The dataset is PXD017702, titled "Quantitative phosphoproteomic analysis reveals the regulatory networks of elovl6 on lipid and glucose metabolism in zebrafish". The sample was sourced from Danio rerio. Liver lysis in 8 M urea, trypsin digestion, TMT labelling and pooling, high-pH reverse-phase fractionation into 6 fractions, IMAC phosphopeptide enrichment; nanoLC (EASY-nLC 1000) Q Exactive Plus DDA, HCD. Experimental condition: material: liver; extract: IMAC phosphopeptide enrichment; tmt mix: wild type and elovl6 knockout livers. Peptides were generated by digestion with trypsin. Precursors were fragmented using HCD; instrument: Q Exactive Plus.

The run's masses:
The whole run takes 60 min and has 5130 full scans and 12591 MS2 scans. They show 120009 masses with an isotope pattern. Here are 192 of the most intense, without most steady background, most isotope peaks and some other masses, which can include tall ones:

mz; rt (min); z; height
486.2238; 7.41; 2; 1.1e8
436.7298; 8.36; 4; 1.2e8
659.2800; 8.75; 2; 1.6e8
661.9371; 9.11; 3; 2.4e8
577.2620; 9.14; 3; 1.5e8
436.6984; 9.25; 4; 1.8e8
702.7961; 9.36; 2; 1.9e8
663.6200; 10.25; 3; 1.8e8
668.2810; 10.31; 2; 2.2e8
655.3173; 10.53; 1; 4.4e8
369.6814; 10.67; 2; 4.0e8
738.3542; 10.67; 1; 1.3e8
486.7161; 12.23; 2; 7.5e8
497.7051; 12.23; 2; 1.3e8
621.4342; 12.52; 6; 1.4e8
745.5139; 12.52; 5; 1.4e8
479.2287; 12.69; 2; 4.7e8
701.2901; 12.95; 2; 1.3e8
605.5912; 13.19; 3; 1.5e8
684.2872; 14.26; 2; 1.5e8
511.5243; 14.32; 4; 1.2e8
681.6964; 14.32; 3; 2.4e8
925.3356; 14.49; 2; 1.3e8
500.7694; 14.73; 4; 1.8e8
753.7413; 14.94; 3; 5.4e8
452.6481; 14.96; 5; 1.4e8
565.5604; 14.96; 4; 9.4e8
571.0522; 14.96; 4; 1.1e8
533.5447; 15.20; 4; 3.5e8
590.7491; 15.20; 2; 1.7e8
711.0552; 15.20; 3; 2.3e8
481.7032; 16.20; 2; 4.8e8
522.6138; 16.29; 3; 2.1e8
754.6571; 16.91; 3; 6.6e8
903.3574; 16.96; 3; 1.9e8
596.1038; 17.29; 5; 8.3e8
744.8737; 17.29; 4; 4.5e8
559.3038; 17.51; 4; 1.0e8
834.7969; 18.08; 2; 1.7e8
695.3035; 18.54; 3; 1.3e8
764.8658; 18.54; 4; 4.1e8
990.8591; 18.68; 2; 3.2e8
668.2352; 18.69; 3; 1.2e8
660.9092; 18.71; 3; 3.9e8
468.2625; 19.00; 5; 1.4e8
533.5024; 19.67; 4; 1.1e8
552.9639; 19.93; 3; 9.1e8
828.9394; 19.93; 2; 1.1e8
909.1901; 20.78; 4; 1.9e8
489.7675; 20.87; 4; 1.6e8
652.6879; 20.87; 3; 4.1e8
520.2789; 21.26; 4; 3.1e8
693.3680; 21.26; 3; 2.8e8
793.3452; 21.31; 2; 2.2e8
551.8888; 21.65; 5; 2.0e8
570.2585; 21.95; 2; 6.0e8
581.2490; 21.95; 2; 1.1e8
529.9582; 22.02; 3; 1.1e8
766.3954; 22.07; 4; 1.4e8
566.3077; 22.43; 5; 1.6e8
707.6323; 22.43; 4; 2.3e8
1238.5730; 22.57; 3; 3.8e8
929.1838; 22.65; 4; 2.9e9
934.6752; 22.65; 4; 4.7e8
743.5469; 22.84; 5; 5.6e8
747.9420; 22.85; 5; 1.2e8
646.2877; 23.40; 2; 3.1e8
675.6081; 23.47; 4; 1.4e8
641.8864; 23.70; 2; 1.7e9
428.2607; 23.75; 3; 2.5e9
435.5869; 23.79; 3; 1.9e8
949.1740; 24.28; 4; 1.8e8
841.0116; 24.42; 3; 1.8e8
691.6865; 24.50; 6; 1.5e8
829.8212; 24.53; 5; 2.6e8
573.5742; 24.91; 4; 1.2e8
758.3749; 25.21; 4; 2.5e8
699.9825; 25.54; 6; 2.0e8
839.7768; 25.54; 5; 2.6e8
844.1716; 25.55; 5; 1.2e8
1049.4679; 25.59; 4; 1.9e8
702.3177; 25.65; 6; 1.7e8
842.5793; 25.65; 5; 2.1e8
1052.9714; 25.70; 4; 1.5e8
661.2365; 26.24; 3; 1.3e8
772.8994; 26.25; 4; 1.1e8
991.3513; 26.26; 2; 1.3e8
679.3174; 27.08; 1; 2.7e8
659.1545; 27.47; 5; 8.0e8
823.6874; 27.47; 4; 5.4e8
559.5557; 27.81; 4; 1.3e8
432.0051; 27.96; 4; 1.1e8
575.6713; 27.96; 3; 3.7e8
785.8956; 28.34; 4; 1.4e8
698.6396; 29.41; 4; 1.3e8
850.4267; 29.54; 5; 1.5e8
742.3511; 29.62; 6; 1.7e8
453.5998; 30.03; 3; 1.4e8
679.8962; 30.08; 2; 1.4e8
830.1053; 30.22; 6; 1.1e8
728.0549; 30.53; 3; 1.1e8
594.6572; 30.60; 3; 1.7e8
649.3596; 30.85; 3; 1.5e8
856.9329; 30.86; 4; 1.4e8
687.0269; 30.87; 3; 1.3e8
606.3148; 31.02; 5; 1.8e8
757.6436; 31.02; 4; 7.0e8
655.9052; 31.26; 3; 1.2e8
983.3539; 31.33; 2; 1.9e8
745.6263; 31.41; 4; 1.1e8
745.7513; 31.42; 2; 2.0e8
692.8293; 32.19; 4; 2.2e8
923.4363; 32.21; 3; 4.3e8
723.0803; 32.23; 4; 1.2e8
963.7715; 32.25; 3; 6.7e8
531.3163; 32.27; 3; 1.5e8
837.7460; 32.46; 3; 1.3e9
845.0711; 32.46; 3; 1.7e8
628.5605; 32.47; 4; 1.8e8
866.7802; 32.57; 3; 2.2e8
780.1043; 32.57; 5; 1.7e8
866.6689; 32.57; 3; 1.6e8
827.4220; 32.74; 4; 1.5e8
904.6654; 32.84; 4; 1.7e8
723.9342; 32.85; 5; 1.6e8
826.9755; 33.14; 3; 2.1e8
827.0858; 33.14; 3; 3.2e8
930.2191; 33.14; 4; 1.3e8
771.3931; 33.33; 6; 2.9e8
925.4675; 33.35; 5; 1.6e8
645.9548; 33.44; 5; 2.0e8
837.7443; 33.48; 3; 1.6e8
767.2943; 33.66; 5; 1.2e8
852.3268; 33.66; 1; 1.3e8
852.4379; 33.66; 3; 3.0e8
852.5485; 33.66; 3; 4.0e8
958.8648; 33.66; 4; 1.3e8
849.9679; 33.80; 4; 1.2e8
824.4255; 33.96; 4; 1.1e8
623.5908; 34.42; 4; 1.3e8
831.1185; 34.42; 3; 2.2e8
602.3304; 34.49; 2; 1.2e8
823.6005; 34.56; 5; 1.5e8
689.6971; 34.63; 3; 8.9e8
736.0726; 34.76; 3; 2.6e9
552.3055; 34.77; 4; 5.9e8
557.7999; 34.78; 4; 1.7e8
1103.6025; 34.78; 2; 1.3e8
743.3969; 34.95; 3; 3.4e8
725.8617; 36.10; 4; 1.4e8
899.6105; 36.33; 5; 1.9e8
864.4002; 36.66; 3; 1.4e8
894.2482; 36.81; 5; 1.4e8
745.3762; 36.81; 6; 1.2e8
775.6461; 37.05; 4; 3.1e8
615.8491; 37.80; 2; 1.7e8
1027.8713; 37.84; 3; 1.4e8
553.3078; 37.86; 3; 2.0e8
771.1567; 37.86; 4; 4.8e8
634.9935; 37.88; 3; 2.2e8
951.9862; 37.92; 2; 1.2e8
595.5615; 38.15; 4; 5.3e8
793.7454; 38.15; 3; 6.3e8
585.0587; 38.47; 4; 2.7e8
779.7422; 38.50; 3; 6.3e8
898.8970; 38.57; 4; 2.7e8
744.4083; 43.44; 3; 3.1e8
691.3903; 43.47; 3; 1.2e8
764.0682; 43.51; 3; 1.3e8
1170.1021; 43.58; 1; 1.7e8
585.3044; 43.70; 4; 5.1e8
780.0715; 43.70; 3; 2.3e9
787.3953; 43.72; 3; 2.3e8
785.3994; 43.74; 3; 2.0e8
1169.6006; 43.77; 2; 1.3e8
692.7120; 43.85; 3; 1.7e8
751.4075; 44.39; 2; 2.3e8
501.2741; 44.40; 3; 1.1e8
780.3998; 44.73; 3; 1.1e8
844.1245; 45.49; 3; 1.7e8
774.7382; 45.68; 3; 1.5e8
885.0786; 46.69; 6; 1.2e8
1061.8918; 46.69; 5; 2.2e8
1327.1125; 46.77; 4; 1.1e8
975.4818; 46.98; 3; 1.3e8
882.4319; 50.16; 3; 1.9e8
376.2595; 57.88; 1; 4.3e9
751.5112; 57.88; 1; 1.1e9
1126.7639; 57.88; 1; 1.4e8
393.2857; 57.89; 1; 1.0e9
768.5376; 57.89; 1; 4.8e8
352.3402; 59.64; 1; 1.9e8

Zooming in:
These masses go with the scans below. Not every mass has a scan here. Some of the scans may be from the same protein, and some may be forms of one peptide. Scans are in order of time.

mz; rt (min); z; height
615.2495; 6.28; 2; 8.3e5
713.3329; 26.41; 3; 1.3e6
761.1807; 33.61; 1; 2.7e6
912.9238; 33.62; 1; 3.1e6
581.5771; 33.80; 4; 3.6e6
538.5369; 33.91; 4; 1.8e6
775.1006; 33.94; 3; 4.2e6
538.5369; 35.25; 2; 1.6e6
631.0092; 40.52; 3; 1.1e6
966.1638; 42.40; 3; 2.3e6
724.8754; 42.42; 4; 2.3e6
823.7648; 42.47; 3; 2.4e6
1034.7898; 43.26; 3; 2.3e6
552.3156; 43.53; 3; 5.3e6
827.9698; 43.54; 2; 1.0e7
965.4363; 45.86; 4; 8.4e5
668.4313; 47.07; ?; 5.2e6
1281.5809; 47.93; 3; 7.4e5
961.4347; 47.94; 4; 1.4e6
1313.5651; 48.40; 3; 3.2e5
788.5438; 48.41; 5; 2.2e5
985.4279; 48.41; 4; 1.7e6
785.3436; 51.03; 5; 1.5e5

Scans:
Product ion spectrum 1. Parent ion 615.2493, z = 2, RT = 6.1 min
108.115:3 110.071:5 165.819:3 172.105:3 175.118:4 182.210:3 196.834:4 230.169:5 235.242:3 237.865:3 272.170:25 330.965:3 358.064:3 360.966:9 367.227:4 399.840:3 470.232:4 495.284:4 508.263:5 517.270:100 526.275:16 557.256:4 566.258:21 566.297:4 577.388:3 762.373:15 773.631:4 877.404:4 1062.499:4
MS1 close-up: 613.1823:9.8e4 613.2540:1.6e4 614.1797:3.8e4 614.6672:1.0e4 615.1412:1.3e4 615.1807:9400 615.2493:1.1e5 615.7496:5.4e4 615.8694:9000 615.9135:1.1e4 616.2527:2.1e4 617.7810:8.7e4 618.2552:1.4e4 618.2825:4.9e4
Shortlist:
1. (+229.16)-HQS(+79.97)ES(+79.97)PR	favoured, 80%
Identified fragments: 110.07 Imm-H, 175.12 y1, 230.17 cleaved tag, 272.17 y2, 367.23 b1, 470.23 y4-H3PO4, 495.28 b2, 566.26 prec-H3PO4 2+

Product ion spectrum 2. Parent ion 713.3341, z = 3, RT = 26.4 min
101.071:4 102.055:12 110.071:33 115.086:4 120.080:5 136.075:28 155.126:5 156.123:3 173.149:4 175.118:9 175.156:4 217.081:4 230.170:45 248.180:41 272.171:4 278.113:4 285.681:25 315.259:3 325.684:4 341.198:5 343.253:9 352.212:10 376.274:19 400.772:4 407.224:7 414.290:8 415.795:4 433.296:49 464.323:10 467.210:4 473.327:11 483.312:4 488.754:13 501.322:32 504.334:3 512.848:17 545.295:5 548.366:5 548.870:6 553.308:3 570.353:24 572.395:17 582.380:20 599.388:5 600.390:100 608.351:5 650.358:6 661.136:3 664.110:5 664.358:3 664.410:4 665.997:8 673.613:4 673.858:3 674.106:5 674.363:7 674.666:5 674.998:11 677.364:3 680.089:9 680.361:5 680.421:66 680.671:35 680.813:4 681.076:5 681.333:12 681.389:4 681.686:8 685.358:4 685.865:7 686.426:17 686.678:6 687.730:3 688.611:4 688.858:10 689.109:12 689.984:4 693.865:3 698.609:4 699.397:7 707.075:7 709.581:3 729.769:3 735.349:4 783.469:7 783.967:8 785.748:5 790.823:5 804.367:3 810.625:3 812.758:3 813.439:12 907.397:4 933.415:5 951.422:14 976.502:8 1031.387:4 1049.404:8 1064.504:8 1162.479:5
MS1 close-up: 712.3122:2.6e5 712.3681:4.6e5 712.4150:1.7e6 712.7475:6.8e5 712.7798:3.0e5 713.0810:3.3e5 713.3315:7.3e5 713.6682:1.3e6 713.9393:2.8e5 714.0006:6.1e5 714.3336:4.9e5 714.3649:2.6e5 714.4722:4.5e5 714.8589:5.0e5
Shortlist:
1. (+229.16)-GYTS(+79.97)DSEIYNEHGK(+229.16)	favoured, 70%
2. (+229.16)-GYT(+79.97)SDSEIYNEHGK(+229.16)	outside chance, 25%
Localization is not certain.
Identified fragments (first sequence): 102.06 Imm-E, 110.07 Imm-H, 136.08 Imm-Y, 230.17 cleaved tag, 285.68 y3 2+, 341.20 y4-H2O 2+, 376.27 y1, 407.22 y5 2+, 433.30 y2, 488.75 y6 2+, 545.30 y7 2+, 570.35 y3, 680.67 prec-H3PO4 3+, 681.39 y4-H2O, 699.40 y4, 735.35 b5-H3PO4, 804.37 b12-H3PO4 2+, 813.44 y5, 951.42 b7-H3PO4, 976.50 y6, 1031.39 b7-H2O, 1049.40 b7, 1064.50 b8-H3PO4, 1162.48 b8

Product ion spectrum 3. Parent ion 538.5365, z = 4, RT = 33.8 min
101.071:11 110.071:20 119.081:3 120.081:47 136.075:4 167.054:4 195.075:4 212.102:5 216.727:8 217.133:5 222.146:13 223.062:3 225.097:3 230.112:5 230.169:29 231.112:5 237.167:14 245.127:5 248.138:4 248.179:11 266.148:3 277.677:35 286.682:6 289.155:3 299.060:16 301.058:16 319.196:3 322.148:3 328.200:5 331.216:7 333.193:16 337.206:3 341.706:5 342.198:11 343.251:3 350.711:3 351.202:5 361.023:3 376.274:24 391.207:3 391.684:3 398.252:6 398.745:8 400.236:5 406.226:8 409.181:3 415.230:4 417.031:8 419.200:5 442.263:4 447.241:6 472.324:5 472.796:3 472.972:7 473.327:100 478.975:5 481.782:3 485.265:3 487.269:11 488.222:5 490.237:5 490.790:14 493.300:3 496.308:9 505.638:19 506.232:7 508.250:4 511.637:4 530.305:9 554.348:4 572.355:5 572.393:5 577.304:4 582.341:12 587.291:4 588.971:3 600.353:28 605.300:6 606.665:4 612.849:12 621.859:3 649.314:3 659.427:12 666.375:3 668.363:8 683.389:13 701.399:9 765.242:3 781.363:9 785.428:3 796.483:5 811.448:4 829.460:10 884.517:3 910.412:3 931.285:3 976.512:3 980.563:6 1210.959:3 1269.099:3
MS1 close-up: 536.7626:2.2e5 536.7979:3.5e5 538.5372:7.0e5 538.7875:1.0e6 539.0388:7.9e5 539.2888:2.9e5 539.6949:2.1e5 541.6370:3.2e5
Shortlist:
1. (+229.16)-TS(+79.97)SLTQFPPSHSVPK(+229.16)	favoured, 65%
2. (+229.16)-TSS(+79.97)LTQFPPSHSVPK(+229.16)	outside chance, 30%
Localization is not certain.
Identified fragments (first sequence): 101.07 Imm-Q, 110.07 Imm-H, 120.08 Imm-F, 212.10 int TQ-H2O, 217.13 int FP-CO, 225.10 int SH, 230.11 int TQ, 230.17 cleaved tag, 237.17 y2 2+, 245.13 int FP, 322.15 int PSH, 331.22 b1, 376.27 y1, 398.75 y5 2+, 400.24 b2-H3PO4, 409.18 int PSHS, 419.20 int PPSH, 442.26 y6 2+, 473.33 y2, 481.78 y7-H2O 2+, 485.27 y11 3+, 487.27 b3-H3PO4, 490.79 y7 2+, 506.23 int PPSHS, 508.25 int PSHSV, 530.31 y8-H2O 2+, 572.39 y3, 600.35 b4-H3PO4, 605.30 int PPSHSV, 612.85 y9 2+, 659.43 y4, 668.36 y10-NH3 2+, 701.40 b5-H3PO4, 781.36 b5-H2O, 796.48 y5, 829.46 b6-H3PO4, 910.41 b6-NH3, 980.56 y7

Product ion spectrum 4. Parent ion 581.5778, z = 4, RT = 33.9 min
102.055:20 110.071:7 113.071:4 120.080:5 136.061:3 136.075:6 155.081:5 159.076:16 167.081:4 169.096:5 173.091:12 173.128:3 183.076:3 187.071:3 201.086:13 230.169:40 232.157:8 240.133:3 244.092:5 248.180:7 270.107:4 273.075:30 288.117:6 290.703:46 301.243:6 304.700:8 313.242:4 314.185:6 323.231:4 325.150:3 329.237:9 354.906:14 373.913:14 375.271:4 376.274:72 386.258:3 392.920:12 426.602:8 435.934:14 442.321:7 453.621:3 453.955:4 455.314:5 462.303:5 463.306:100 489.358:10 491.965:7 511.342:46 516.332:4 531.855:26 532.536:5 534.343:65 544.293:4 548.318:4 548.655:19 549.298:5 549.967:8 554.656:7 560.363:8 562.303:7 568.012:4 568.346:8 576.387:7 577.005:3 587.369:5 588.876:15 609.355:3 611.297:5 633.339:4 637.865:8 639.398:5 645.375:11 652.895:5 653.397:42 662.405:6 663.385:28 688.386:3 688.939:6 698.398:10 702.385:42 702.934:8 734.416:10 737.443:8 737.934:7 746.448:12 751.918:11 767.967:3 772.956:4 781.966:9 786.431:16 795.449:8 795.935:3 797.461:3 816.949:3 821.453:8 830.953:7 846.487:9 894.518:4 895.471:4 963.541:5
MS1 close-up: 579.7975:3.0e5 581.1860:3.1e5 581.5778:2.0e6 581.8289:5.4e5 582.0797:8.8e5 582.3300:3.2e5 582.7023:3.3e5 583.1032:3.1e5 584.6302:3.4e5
Shortlist:
1. (+229.16)-VLS(+79.97)PPK(+229.16)GGEVSAEASK(+229.16)	secure, 99%
Identified fragments: 102.06 Imm-E, 159.08 int SA, 173.09 int AE-CO, 183.08 int AE-H2O, 187.07 int GE, 201.09 int AE, 230.17 cleaved tag, 232.16 y2 2+, 244.09 int GGE, 270.11 int SAE-H2O, 288.12 int SAE, 301.24 a1, 329.24 b1, 376.27 y1, 442.32 b2, 455.31 int PK(+229.16), 463.31 y2, 511.34 b3-H3PO4, 516.33 y3-H2O, 531.86 b6-H3PO4 2+, 534.34 y3, 560.36 b7-H3PO4 2+, 588.88 b8-H3PO4 2+, 609.36 b7 2+, 637.87 b8 2+, 645.38 y4-H2O, 653.40 b9-H3PO4 2+, 663.39 y4, 698.40 int PK(+229.16)GGE, 702.39 b9 2+, 702.93 b10-H3PO4 2+, 734.42 y5, 746.45 b11-H3PO4 2+, 751.92 b10 2+, 781.97 b12-H3PO4 2+, 786.43 b11-H2O 2+, 795.45 int PPK(+229.16)GGE, 821.45 y6, 830.95 b12 2+, 846.49 b13-H3PO4 2+, 895.47 b13 2+

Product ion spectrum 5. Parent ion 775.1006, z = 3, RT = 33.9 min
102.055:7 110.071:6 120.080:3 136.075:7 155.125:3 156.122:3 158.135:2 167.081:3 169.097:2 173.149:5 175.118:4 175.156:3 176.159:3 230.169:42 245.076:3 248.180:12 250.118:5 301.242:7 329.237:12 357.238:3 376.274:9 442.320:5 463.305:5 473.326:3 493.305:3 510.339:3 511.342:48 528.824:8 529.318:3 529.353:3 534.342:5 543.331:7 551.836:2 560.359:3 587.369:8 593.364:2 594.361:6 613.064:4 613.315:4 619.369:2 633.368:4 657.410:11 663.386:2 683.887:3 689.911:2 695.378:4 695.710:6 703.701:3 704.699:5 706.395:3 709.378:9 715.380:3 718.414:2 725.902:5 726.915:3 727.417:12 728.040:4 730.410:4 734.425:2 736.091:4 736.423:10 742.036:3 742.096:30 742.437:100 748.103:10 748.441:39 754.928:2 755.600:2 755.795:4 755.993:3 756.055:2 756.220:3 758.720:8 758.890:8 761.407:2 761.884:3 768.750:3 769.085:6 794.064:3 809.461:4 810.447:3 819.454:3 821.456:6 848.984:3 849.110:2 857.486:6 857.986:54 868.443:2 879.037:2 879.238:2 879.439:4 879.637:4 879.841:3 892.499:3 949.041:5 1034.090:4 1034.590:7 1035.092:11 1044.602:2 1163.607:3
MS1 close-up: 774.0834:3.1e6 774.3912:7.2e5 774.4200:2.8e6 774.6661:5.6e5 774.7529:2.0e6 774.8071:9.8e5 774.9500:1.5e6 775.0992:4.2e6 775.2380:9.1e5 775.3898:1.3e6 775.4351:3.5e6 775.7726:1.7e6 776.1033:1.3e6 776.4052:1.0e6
Same neutral mass as scan 4, at another charge and at about the same time. Recurring here: that scan's b1, b2, y1, y2, y3, y4, y5 and y6.
Shortlist:
1. (+229.16)-VLS(+79.97)PPK(+229.16)GGEVSAEASK(+229.16)	secure, 99%
Identified fragments: 102.06 Imm-E, 230.17 cleaved tag, 301.24 a1, 329.24 b1, 376.27 y1, 442.32 b2, 463.31 y2, 511.34 b3-H3PO4, 534.34 y3, 663.39 y4, 734.43 y5, 742.44 prec-H3PO4 3+, 809.46 y12 2+, 821.46 y6, 848.98 y13-H2O 2+, 857.99 y13 2+, 892.50 y14-H3PO4 2+, 949.04 y15-H3PO4 2+, 1163.61 y10

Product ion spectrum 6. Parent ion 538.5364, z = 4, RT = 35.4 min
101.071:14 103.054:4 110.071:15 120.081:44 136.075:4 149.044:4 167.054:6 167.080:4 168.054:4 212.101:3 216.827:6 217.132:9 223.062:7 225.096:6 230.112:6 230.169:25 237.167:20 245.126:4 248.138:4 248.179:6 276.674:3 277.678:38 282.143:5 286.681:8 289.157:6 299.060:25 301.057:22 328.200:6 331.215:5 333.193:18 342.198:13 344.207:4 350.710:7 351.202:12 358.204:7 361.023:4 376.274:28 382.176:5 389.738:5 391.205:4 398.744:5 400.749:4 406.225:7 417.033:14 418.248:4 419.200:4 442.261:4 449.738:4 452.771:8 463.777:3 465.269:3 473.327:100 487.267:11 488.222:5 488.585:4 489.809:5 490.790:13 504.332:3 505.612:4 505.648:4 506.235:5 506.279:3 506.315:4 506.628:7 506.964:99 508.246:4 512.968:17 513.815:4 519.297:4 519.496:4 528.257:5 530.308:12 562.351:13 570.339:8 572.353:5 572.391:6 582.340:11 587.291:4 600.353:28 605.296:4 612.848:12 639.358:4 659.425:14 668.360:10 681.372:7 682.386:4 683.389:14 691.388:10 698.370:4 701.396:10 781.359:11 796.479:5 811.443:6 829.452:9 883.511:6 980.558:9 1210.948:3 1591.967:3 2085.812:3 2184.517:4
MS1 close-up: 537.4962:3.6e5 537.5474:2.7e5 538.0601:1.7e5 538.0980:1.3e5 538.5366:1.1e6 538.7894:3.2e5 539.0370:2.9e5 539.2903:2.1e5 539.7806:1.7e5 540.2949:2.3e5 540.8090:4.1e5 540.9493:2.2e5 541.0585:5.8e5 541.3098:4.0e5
Shortlist:
1. (+229.16)-TSS(+79.97)LTQFPPSHSVPK(+229.16)	probable, 95%
Identified fragments: 101.07 Imm-Q, 110.07 Imm-H, 120.08 Imm-F, 230.17 cleaved tag, 237.17 y2 2+, 282.14 int PPS, 331.22 b1, 376.27 y1, 389.74 y5-H2O 2+, 398.74 y5 2+, 418.25 b2, 419.20 int PPSH, 442.26 y6 2+, 473.33 y2, 487.27 b3-H3PO4, 490.79 y7 2+, 506.24 int PPSHS, 508.25 int PSHSV, 530.31 y8-H2O 2+, 572.39 y3, 600.35 b4-H3PO4, 612.85 y9 2+, 659.43 y4, 668.36 y10-NH3 2+, 701.40 b5-H3PO4, 781.36 b5-H2O, 796.48 y5, 829.45 b6-H3PO4, 883.51 y6, 980.56 y7

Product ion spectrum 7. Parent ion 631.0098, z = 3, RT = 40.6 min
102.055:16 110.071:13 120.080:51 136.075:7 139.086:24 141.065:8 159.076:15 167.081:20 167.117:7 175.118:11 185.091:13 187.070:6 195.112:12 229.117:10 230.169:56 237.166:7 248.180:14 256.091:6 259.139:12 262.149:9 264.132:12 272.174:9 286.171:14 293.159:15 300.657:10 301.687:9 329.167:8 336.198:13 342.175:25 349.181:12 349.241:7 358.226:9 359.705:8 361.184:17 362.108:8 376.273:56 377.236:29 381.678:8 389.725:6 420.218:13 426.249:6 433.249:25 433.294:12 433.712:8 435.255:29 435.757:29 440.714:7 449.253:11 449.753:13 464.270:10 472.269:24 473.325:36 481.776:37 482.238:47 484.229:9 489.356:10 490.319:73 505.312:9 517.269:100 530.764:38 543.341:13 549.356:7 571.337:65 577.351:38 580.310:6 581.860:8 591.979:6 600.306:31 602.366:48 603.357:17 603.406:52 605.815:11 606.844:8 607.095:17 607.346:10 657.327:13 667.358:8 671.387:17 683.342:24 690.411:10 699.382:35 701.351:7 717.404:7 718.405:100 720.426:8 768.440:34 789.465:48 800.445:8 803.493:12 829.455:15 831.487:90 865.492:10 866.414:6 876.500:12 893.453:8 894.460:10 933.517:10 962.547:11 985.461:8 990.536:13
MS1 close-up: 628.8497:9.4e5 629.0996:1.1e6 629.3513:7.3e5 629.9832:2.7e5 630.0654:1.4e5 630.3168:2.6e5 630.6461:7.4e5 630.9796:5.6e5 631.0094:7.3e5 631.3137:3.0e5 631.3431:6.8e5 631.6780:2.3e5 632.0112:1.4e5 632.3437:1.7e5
Shortlist:
1. (+229.16)-QNVFLPPPS(+79.97)PEK(+229.16)	secure, 99%
Identified fragments: 102.06 Imm-E, 120.08 Imm-F, 230.17 cleaved tag, 301.69 y3 2+, 336.20 y4-H3PO4 2+, 358.23 b1, 361.18 int NVF, 362.11 int PPS(+79.97), 376.27 y1, 433.25 y6-H3PO4 2+, 433.71 y5 2+, 472.27 b2, 481.78 y7-H3PO4 2+, 482.24 y6 2+, 505.31 y2, 530.76 y7 2+, 543.34 a3, 571.34 b3, 602.37 y3, 671.39 y4-H3PO4, 690.41 a4, 718.41 b4, 768.44 y5-H3PO4, 803.49 a5, 831.49 b5, 865.49 y6-H3PO4, 866.41 y5, 962.55 y7-H3PO4

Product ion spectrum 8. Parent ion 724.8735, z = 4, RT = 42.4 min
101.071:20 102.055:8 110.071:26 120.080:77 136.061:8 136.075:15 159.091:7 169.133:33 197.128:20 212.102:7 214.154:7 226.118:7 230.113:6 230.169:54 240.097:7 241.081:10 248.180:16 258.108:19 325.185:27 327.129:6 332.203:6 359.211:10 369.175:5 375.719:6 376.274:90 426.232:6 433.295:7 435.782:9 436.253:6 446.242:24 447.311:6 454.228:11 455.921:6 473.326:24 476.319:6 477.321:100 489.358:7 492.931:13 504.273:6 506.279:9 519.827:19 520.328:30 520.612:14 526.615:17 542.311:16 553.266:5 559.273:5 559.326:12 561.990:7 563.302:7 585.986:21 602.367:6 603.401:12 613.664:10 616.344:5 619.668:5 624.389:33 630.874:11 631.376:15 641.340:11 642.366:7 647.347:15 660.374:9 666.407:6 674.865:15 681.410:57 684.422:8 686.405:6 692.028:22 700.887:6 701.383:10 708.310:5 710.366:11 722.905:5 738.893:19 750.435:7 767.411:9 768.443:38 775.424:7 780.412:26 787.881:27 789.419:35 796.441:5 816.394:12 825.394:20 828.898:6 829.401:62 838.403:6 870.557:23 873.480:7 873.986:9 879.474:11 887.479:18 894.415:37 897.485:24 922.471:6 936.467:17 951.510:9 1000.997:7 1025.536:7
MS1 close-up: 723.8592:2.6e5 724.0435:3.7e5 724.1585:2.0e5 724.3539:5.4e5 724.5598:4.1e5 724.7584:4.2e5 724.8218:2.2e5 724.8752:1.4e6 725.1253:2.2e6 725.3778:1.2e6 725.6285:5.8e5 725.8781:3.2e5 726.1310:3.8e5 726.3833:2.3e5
Shortlist:
1. (+229.16)-EFGFDS(+79.97)PK(+229.16)QTPVQESGFTK(+229.16)	secure, 99%
Identified fragments: 101.07 Imm-Q, 102.06 Imm-E, 120.08 Imm-F, 169.13 int PV-CO, 197.13 int PV, 212.10 int QT-H2O, 230.11 int QT, 230.17 cleaved tag, 240.10 int QE-H2O, 258.11 int QE, 325.19 int PVQ, 332.20 y4-H2O 2+, 359.21 b1, 375.72 y5-H2O 2+, 376.27 y1, 426.23 int QTPV, 454.23 int PVQE, 477.32 y2, 504.27 y7-H2O 2+, 506.28 b2, 563.30 b3, 624.39 y3, 674.87 b8-H3PO4 2+, 681.41 y4, 684.42 int PK(+229.16)QT, 710.37 b4, 738.89 b9-H3PO4 2+, 750.44 y5-H2O, 768.44 y5, 787.88 b9 2+, 789.42 b10-H3PO4 2+, 825.39 b5, 829.40 b10-H2O 2+, 838.40 b10 2+, 879.47 y6-H2O, 887.48 b12-H3PO4 2+, 894.42 b6-H3PO4, 897.49 y6, 936.47 b12 2+, 951.51 b13-H3PO4 2+, 1025.54 y7

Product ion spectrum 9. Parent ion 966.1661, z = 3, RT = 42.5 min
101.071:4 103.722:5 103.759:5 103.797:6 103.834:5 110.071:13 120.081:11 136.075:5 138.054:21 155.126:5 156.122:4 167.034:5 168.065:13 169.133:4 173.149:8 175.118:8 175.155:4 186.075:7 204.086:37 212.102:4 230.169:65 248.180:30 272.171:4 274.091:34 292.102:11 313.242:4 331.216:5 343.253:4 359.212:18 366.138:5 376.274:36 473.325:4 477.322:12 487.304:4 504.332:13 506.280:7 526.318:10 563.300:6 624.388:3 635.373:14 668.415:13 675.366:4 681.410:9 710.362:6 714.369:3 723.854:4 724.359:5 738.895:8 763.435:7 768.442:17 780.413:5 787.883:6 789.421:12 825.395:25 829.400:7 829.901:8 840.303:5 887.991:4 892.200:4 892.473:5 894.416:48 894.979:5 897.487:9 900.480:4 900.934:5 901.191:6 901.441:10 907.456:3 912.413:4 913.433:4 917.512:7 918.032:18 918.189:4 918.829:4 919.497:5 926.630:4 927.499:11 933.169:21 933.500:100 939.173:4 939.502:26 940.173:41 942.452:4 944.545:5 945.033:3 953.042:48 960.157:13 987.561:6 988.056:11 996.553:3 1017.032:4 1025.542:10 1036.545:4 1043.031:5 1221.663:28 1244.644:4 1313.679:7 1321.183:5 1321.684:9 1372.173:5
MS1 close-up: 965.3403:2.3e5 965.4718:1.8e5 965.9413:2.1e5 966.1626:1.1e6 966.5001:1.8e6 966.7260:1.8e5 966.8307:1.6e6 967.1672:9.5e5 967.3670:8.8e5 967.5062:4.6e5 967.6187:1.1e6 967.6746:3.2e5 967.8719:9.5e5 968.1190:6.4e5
Same neutral mass as scan 8, at another charge and at about the same time. Recurring here: scan 8's b9 2+, y1, y2, y3, y4, y5, y6 and y7.
Shortlist:
1. (+229.16)-EFGFDS(+79.97)PK(+229.16)QTPVQESGFTK(+229.16)	secure, 99%
Identified fragments: 101.07 Imm-Q, 120.08 Imm-F, 230.17 cleaved tag, 331.22 a1, 359.21 b1, 376.27 y1, 477.32 y2, 506.28 b2, 563.30 b3, 624.39 y3, 681.41 y4, 710.36 b4, 723.85 b8 2+, 724.36 b8 2+ M+1, 738.90 b9-H3PO4 2+, 768.44 y5, 787.88 b9 2+, 789.42 b10-H3PO4 2+, 825.40 b5, 829.40 b10-H2O 2+, 829.90 b10-NH3 2+, 894.42 b6-H3PO4, 897.49 y6, 933.50 prec-H3PO4 3+, 953.04 y13 2+, 960.16 prec-H2O 3+, 987.56 y14-H3PO4 2+, 988.06 y14-H3PO4 2+ M+1, 1025.54 y7, 1036.55 y14 2+, 1221.66 y9

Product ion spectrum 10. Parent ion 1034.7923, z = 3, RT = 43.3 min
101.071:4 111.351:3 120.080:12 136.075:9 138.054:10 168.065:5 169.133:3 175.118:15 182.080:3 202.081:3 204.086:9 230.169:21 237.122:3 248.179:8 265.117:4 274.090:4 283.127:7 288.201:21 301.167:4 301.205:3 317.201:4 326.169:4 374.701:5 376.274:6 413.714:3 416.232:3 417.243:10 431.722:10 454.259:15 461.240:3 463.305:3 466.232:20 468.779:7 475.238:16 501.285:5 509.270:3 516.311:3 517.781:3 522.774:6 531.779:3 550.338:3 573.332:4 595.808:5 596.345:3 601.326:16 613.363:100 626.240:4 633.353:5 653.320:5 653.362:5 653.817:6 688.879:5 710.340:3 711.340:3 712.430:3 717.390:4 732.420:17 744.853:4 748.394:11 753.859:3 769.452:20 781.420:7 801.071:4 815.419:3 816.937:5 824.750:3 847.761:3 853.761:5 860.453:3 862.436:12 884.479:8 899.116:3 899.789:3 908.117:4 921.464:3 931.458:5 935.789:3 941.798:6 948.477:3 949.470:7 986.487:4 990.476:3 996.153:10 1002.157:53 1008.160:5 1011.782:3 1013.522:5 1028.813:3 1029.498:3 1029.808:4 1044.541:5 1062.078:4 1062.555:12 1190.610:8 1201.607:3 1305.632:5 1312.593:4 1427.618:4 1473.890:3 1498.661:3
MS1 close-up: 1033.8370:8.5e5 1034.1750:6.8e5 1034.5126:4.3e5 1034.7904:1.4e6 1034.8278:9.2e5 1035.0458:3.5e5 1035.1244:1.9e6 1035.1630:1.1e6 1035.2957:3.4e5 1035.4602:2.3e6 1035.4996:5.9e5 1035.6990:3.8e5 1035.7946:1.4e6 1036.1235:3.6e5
Shortlist:
1. (+229.16)-SHFFNSLQDNSADDS(+79.97)DEDGVPVELR	secure, 99%
Identified fragments: 101.07 Imm-Q, 120.08 Imm-F, 175.12 y1, 202.08 int NS, 230.17 cleaved tag, 288.20 y2, 301.17 b3 2+, 317.20 b1, 326.17 int PVE, 374.70 b4 2+, 417.24 y3, 431.72 b5 2+, 454.26 b2, 466.23 b6-H2O 2+, 475.24 b6 2+, 516.31 y4, 522.77 b7-H2O 2+, 531.78 b7 2+, 573.33 a3, 595.81 b8 2+, 601.33 b3, 613.36 y5, 653.32 b9 2+, 653.82 b9 2+ M+1, 710.34 b10 2+, 712.43 y6, 744.85 b11-H2O 2+, 748.39 b4, 753.86 b11 2+, 769.45 y7, 862.44 b5, 884.48 y8, 931.46 b6-H2O, 949.47 b6, 1013.52 y9, 1044.54 b7-H2O, 1062.56 b7, 1190.61 b8, 1305.63 b9, 1312.59 y12-H3PO4, 1427.62 y13-H3PO4, 1498.66 y14-H3PO4

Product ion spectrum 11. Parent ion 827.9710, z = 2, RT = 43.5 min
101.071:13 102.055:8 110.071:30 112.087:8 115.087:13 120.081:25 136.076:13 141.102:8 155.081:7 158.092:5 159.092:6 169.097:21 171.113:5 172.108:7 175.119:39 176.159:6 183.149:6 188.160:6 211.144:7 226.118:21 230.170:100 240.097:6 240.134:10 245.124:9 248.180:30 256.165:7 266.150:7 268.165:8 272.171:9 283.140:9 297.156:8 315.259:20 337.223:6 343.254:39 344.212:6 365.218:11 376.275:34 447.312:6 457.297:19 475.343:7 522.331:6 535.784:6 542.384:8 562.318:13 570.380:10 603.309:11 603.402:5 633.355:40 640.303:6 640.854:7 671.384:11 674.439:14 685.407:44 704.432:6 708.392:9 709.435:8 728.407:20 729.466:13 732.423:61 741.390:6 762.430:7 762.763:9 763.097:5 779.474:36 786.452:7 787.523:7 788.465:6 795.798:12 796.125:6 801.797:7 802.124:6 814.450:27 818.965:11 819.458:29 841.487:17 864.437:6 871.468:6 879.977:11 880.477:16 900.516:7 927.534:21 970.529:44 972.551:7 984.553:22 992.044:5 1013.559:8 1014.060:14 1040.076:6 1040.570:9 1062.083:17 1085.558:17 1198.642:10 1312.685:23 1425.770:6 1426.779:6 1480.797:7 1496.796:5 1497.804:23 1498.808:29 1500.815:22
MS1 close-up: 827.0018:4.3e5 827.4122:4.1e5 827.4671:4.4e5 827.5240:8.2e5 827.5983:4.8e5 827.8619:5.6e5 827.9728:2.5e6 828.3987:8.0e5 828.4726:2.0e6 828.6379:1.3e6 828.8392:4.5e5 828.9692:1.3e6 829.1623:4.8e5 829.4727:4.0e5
Shortlist:
1. (+229.16)-LNIDEIGPQALSR	secure, 99%
Identified fragments: 101.07 Imm-Q, 102.06 Imm-E, 112.09 Imm-R-NH3, 158.09 y1-NH3, 175.12 y1, 230.17 cleaved tag, 245.12 y2-NH3, 268.17 int IGP, 283.14 int GPQ, 297.16 int PQA, 315.26 a1, 343.25 b1, 457.30 b2, 542.38 a3, 570.38 b3, 671.38 y6, 685.41 b4, 728.41 y7, 786.45 a5, 814.45 b5, 818.97 prec-H2O 2+, 819.46 prec-NH3 2+, 841.49 y8, 927.53 b6, 970.53 y9, 984.55 b7, 1085.56 y10, 1198.64 y11, 1312.69 y12

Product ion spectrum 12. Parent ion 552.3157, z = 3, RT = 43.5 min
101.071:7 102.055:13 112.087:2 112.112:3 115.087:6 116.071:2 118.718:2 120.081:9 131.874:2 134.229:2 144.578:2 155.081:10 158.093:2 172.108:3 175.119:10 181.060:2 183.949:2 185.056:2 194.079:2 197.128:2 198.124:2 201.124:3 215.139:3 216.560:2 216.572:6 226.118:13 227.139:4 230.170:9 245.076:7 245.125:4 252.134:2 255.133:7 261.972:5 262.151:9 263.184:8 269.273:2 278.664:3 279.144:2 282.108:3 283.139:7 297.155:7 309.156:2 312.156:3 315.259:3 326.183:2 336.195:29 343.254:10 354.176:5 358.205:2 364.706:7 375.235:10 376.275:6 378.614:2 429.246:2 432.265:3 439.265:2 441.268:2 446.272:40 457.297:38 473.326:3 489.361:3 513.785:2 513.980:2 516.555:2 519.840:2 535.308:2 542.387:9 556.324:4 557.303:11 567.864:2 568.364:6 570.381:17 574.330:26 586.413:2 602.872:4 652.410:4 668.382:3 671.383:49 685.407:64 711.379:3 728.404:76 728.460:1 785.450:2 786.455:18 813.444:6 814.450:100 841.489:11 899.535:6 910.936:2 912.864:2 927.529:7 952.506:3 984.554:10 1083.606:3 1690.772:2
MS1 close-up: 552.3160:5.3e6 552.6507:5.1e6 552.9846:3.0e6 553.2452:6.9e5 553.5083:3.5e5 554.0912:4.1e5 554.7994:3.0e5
The same neutral mass as scan 11, at another charge and at about the same time. The peaks in common include that scan's b4, b5, b6, b7, y1, y6, y7 and y8.
Shortlist:
1. (+229.16)-LNIDEIGPQALSR	secure, 99%
Identified fragments: 101.07 Imm-Q, 102.06 Imm-E, 112.09 Imm-R-NH3, 155.08 int GP, 158.09 y1-NH3, 175.12 y1, 198.12 int PQ-CO, 201.12 int LS, 226.12 int PQ, 230.17 cleaved tag, 245.08 int DE, 245.13 y2-NH3, 262.15 y2, 278.66 y5-H2O 2+, 283.14 int GPQ, 297.16 int PQA, 315.26 a1, 336.20 y6 2+, 343.25 b1, 354.18 int GPQA, 358.21 y3-NH3, 364.71 y7 2+, 375.24 y3, 429.25 y4-NH3, 446.27 y4, 457.30 b2, 542.39 a3, 556.32 y5-H2O, 557.30 y5-NH3, 570.38 b3, 574.33 y5, 668.38 b4-NH3, 671.38 y6, 685.41 b4, 711.38 y7-NH3, 728.40 y7, 786.46 a5, 814.45 b5, 841.49 y8, 899.54 a6, 927.53 b6, 984.55 b7

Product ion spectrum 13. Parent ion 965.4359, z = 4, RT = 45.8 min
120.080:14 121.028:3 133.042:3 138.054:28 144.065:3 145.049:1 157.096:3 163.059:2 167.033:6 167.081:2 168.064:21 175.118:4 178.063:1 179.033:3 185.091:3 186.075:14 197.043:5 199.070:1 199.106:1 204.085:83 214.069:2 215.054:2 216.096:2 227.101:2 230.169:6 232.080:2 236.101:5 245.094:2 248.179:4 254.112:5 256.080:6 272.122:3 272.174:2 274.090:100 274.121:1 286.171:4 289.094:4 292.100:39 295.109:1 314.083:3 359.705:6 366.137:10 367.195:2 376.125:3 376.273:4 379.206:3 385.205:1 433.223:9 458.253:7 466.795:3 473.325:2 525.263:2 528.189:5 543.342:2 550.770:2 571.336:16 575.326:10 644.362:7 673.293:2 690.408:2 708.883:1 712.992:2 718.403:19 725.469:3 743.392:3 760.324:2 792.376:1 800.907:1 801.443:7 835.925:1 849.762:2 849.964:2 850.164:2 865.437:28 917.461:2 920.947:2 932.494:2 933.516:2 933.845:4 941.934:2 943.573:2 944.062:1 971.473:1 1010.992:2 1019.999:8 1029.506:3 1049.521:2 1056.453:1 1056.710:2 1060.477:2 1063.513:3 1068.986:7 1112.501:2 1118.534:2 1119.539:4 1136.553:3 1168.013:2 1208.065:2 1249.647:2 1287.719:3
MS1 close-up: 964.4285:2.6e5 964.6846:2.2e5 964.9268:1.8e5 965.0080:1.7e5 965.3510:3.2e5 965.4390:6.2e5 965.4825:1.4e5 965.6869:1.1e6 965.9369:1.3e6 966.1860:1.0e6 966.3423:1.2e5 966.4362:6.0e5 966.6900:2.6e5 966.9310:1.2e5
Shortlist:
1. (+229.16)-NNIFM(+15.99)PSSLC(+57.02)QSPTGNS(+79.97)DS(+79.97)EPEEK(+229.16)PVGFR	uncertain, 60%
2. (+229.16)-NNIFM(+15.99)PSSLC(+57.02)QSPT(+79.97)GNSDS(+79.97)EPEEK(+229.16)PVGFR	outside chance, 20%
3. (+229.16)-NNIFM(+15.99)PSSLC(+57.02)QS(+79.97)PTGNSDS(+79.97)EPEEK(+229.16)PVGFR	outside chance, 15%
Localization is not certain.
Identified fragments (first sequence): 120.08 Imm-F, 133.04 Imm-C(cam), 175.12 y1, 230.17 cleaved tag, 254.11 int PSS-H2O, 272.12 int PSS, 376.13 int C(+57.02)QS, 379.21 y3, 385.21 int PSSL, 458.25 b2, 466.80 y6 2+, 543.34 a3, 571.34 b3, 575.33 y5, 644.36 y9 2+, 673.29 int PSSLC(+57.02)Q, 690.41 a4, 708.88 y10 2+, 718.40 b4, 743.39 y11-H3PO4 2+, 792.38 y11 2+, 800.91 y12-H3PO4 2+, 801.44 b5-CH4SO, 865.44 b5, 1049.52 b7, 1068.99 y17-H3PO4 2+, 1112.50 y18-H3PO4 2+, 1118.53 b8-H2O, 1136.55 b8, 1249.65 b9, 1287.72 y9

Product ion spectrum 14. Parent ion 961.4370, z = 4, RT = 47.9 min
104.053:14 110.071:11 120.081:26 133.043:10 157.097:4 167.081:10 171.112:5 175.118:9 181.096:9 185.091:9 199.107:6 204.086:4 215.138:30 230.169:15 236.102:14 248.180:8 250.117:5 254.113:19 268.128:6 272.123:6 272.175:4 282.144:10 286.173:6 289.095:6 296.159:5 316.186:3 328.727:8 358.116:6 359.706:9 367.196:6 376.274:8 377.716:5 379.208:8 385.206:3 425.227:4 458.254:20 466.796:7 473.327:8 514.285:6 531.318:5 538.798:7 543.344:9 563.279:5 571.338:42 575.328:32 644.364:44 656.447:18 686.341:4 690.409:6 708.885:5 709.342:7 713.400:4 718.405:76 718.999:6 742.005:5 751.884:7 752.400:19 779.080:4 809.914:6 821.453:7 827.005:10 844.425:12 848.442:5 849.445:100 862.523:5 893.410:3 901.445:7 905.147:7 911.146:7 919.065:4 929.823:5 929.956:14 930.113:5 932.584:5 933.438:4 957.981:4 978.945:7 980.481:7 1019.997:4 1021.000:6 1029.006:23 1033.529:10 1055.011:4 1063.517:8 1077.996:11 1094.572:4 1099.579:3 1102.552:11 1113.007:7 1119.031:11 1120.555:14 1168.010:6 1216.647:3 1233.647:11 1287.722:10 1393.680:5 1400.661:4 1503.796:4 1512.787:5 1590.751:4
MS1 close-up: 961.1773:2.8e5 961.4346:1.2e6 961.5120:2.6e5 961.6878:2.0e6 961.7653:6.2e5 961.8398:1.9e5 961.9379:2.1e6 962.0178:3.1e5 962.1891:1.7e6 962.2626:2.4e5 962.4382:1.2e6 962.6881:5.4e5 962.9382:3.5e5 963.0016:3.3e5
Shortlist:
1. (+229.16)-NNIFMPSSLC(+57.02)QS(+79.97)PTGNS(+79.97)DSEPEEK(+229.16)PVGFR	secure, 99%
Identified fragments: 104.05 Imm-M, 120.08 Imm-F, 133.04 Imm-C(cam), 157.10 int VG, 167.08 int PS-H2O, 171.11 int PT-CO, 175.12 y1, 181.10 int PT-H2O, 185.09 int PS, 199.11 int PT, 230.17 cleaved tag, 254.11 int PSS-H2O, 272.12 int PSS, 289.10 int C(+57.02)Q, 379.21 y3, 385.21 int PSSL, 458.25 b2, 466.80 y6 2+, 531.32 y7 2+, 543.34 a3, 571.34 b3, 575.33 y5, 644.36 y9 2+, 690.41 a4, 708.89 y10 2+, 713.40 int PEEK(+229.16), 718.41 b4, 719.00 y17 3+, 752.40 y11 2+, 809.91 y12 2+, 821.45 a5, 844.43 y13-H3PO4 2+, 849.45 b5, 893.41 y13 2+, 901.45 y14-H3PO4 2+, 929.96 y15-H3PO4 2+, 932.58 y6, 978.95 y15 2+, 980.48 y16-H3PO4 2+, 1029.01 y17-H3PO4 2+, 1033.53 b7, 1078.00 y17 2+, 1102.55 b8-H2O, 1120.56 b8, 1233.65 b9, 1287.72 y9, 1393.68 b10, 1503.80 y11, 1590.75 b12-H3PO4

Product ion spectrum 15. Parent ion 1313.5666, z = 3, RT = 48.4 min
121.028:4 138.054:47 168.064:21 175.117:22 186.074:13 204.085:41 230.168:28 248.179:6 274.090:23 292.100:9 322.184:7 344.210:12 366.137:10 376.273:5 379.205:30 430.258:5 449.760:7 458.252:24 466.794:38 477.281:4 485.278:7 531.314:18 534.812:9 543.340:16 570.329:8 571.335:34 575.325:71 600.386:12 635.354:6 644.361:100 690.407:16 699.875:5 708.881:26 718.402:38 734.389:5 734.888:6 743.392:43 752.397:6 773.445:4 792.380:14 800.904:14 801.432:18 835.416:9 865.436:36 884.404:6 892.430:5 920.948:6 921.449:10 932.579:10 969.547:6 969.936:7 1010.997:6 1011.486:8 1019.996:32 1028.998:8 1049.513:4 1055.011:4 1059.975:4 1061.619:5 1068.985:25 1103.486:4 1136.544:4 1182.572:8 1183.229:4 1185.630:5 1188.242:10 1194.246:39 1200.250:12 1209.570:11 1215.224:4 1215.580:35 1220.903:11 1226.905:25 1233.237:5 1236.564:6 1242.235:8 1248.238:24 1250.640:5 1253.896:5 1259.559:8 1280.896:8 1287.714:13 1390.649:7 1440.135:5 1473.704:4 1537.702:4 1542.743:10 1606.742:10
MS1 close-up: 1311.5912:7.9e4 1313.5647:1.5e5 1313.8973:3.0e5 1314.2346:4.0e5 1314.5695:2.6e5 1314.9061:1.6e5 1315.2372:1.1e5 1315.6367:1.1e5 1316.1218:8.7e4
Compared with scan 14, this peptide measures about 95.96 Da heavier. Shared peaks include scan 14's y3, y5, y6, y6 2+, y7 2+, y9, y9 2+ and y10 2+.
Shortlist:
1. (+229.16)-NNIFM(+15.99)PSSLC(+57.02)QS(+79.97)PTGNS(+79.97)DS(+79.97)EPEEK(+229.16)PVGFR	probable, 90%
2. (+229.16)-NNIFM(+15.99)PSS(+79.97)LC(+57.02)QSPTGNS(+79.97)DS(+79.97)EPEEK(+229.16)PVGFR	outside chance, 5%
Localization is not certain.
Identified fragments (first sequence): 175.12 y1, 230.17 cleaved tag, 322.18 y2, 344.21 b1, 379.21 y3, 430.26 a2, 458.25 b2, 466.79 y6 2+, 531.31 y7 2+, 543.34 a3, 571.34 b3, 575.33 y5, 635.35 y9-H2O 2+, 644.36 y9 2+, 690.41 a4, 699.88 y10-H2O 2+, 708.88 y10 2+, 718.40 b4, 743.39 y11-H3PO4 2+, 792.38 y11 2+, 800.90 y12-H3PO4 2+, 865.44 b5, 884.40 y13-H3PO4 2+, 932.58 y6, 969.94 y15-H3PO4 2+, 1049.51 b7, 1061.62 y7, 1068.99 y17-H3PO4 2+, 1136.54 b8, 1185.63 b9-CH4SO, 1280.90 prec-H3PO4 3+, 1287.71 y9, 1606.74 b12-H3PO4

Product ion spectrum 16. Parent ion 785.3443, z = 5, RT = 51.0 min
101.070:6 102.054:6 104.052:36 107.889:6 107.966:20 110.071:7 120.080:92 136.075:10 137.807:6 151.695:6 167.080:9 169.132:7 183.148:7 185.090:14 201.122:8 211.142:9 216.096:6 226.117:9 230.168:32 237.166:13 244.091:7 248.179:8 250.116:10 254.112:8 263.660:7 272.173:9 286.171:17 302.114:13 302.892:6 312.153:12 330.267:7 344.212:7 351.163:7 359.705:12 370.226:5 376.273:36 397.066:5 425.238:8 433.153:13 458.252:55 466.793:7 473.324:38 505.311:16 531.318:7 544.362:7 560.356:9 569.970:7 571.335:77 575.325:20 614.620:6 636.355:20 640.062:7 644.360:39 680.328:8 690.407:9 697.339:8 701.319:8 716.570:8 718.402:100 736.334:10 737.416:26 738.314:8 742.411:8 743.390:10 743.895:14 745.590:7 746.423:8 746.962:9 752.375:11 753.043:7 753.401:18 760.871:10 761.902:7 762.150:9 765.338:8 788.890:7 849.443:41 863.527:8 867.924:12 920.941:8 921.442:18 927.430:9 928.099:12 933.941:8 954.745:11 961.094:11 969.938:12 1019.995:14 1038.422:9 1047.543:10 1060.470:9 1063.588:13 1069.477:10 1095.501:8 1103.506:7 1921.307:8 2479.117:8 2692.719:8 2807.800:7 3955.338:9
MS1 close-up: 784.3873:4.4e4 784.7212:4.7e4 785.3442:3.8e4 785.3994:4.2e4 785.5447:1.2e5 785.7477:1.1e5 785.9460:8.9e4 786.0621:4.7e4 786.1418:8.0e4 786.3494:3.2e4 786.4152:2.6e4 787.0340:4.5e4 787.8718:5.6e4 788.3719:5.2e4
Relative to scan 14, this peptide measures about 79.97 Da heavier. Shared peaks include scan 14's b2, b3, b4, b5, y5, y6 2+, y7 2+ and y9 2+.
Shortlist:
1. (+229.16)-NNIFMPSSLC(+57.02)QS(+79.97)PTGNS(+79.97)DS(+79.97)EPEEK(+229.16)PVGFR	uncertain, 55%
2. (+229.16)-NNIFMPSSLC(+57.02)QSPT(+79.97)GNS(+79.97)DS(+79.97)EPEEK(+229.16)PVGFR	outside chance, 10%
3. (+229.16)-NNIFMPSS(+79.97)LC(+57.02)QSPTGNS(+79.97)DS(+79.97)EPEEK(+229.16)PVGFR	outside chance, 5%
Localization is not certain.
Identified fragments (first sequence): 101.07 Imm-Q, 102.05 Imm-E, 104.05 Imm-M, 120.08 Imm-F, 230.17 cleaved tag, 344.21 b1, 458.25 b2, 466.79 y6 2+, 531.32 y7 2+, 571.34 b3, 575.33 y5, 644.36 y9 2+, 690.41 a4, 718.40 b4, 743.39 y11-H3PO4 2+, 743.90 y11-H3PO4 2+ M+1, 849.44 b5, 969.94 y15-H3PO4 2+

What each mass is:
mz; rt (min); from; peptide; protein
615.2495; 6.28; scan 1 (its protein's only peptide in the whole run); (+229.16)-HQS(+79.97)ES(+79.97)PR (uncertain); srsf6b, if the peptide is right (rests on one peptide)
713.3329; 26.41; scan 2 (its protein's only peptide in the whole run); (+229.16)-GYTS(+79.97)DSEIYNEHGK(+229.16) (site uncertain); gbf1 (rests on one peptide)
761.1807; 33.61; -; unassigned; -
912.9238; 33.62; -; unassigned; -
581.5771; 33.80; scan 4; (+229.16)-VLS(+79.97)PPK(+229.16)GGEVSAEASK(+229.16); ranbp3b
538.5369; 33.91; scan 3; (+229.16)-TS(+79.97)SLTQFPPSHSVPK(+229.16) (site uncertain); ranbp3b
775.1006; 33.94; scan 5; (+229.16)-VLS(+79.97)PPK(+229.16)GGEVSAEASK(+229.16); ranbp3b
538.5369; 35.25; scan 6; (+229.16)-TSS(+79.97)LTQFPPSHSVPK(+229.16); ranbp3b
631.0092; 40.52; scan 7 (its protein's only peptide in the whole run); (+229.16)-QNVFLPPPS(+79.97)PEK(+229.16); setd2 (rests on one peptide)
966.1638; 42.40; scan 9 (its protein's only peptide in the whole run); (+229.16)-EFGFDS(+79.97)PK(+229.16)QTPVQESGFTK(+229.16); dbn1 (rests on one peptide)
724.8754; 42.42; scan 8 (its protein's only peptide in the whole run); (+229.16)-EFGFDS(+79.97)PK(+229.16)QTPVQESGFTK(+229.16); dbn1 (rests on one peptide)
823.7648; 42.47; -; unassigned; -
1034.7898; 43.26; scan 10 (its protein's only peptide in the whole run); (+229.16)-SHFFNSLQDNSADDS(+79.97)DEDGVPVELR; zzz3 (rests on one peptide)
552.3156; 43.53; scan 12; (+229.16)-LNIDEIGPQALSR; ba1 (or a close relative)
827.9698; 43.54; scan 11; (+229.16)-LNIDEIGPQALSR; ba1 (or a close relative)
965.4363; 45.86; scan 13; (+229.16)-NNIFM(+15.99)PSSLC(+57.02)QSPTGNS(+79.97)DS(+79.97)EPEEK(+229.16)PVGFR (site uncertain); ranbp3b
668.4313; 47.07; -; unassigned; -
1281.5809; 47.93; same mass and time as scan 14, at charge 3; (+229.16)-NNIFMPSSLC(+57.02)QS(+79.97)PTGNS(+79.97)DSEPEEK(+229.16)PVGFR; ranbp3b
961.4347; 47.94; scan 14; (+229.16)-NNIFMPSSLC(+57.02)QS(+79.97)PTGNS(+79.97)DSEPEEK(+229.16)PVGFR; ranbp3b
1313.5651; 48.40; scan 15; (+229.16)-NNIFM(+15.99)PSSLC(+57.02)QS(+79.97)PTGNS(+79.97)DS(+79.97)EPEEK(+229.16)PVGFR (site uncertain); ranbp3b
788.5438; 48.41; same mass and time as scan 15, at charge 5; (+229.16)-NNIFM(+15.99)PSSLC(+57.02)QS(+79.97)PTGNS(+79.97)DS(+79.97)EPEEK(+229.16)PVGFR (site uncertain); ranbp3b
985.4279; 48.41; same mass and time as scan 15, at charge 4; (+229.16)-NNIFM(+15.99)PSSLC(+57.02)QS(+79.97)PTGNS(+79.97)DS(+79.97)EPEEK(+229.16)PVGFR (site uncertain); ranbp3b
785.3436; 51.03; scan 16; (+229.16)-NNIFMPSSLC(+57.02)QS(+79.97)PTGNS(+79.97)DS(+79.97)EPEEK(+229.16)PVGFR (uncertain); ranbp3b, if the peptide is right

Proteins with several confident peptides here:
- Scans 3, 4, 5, 6, 13, 14 and 15: 3 peptides of Ran-binding protein 3 (ranbp3b, Q6PCR4). These scans cover residues 56-99 and 280-295 of its 525 residues. Scan 16 may belong here too.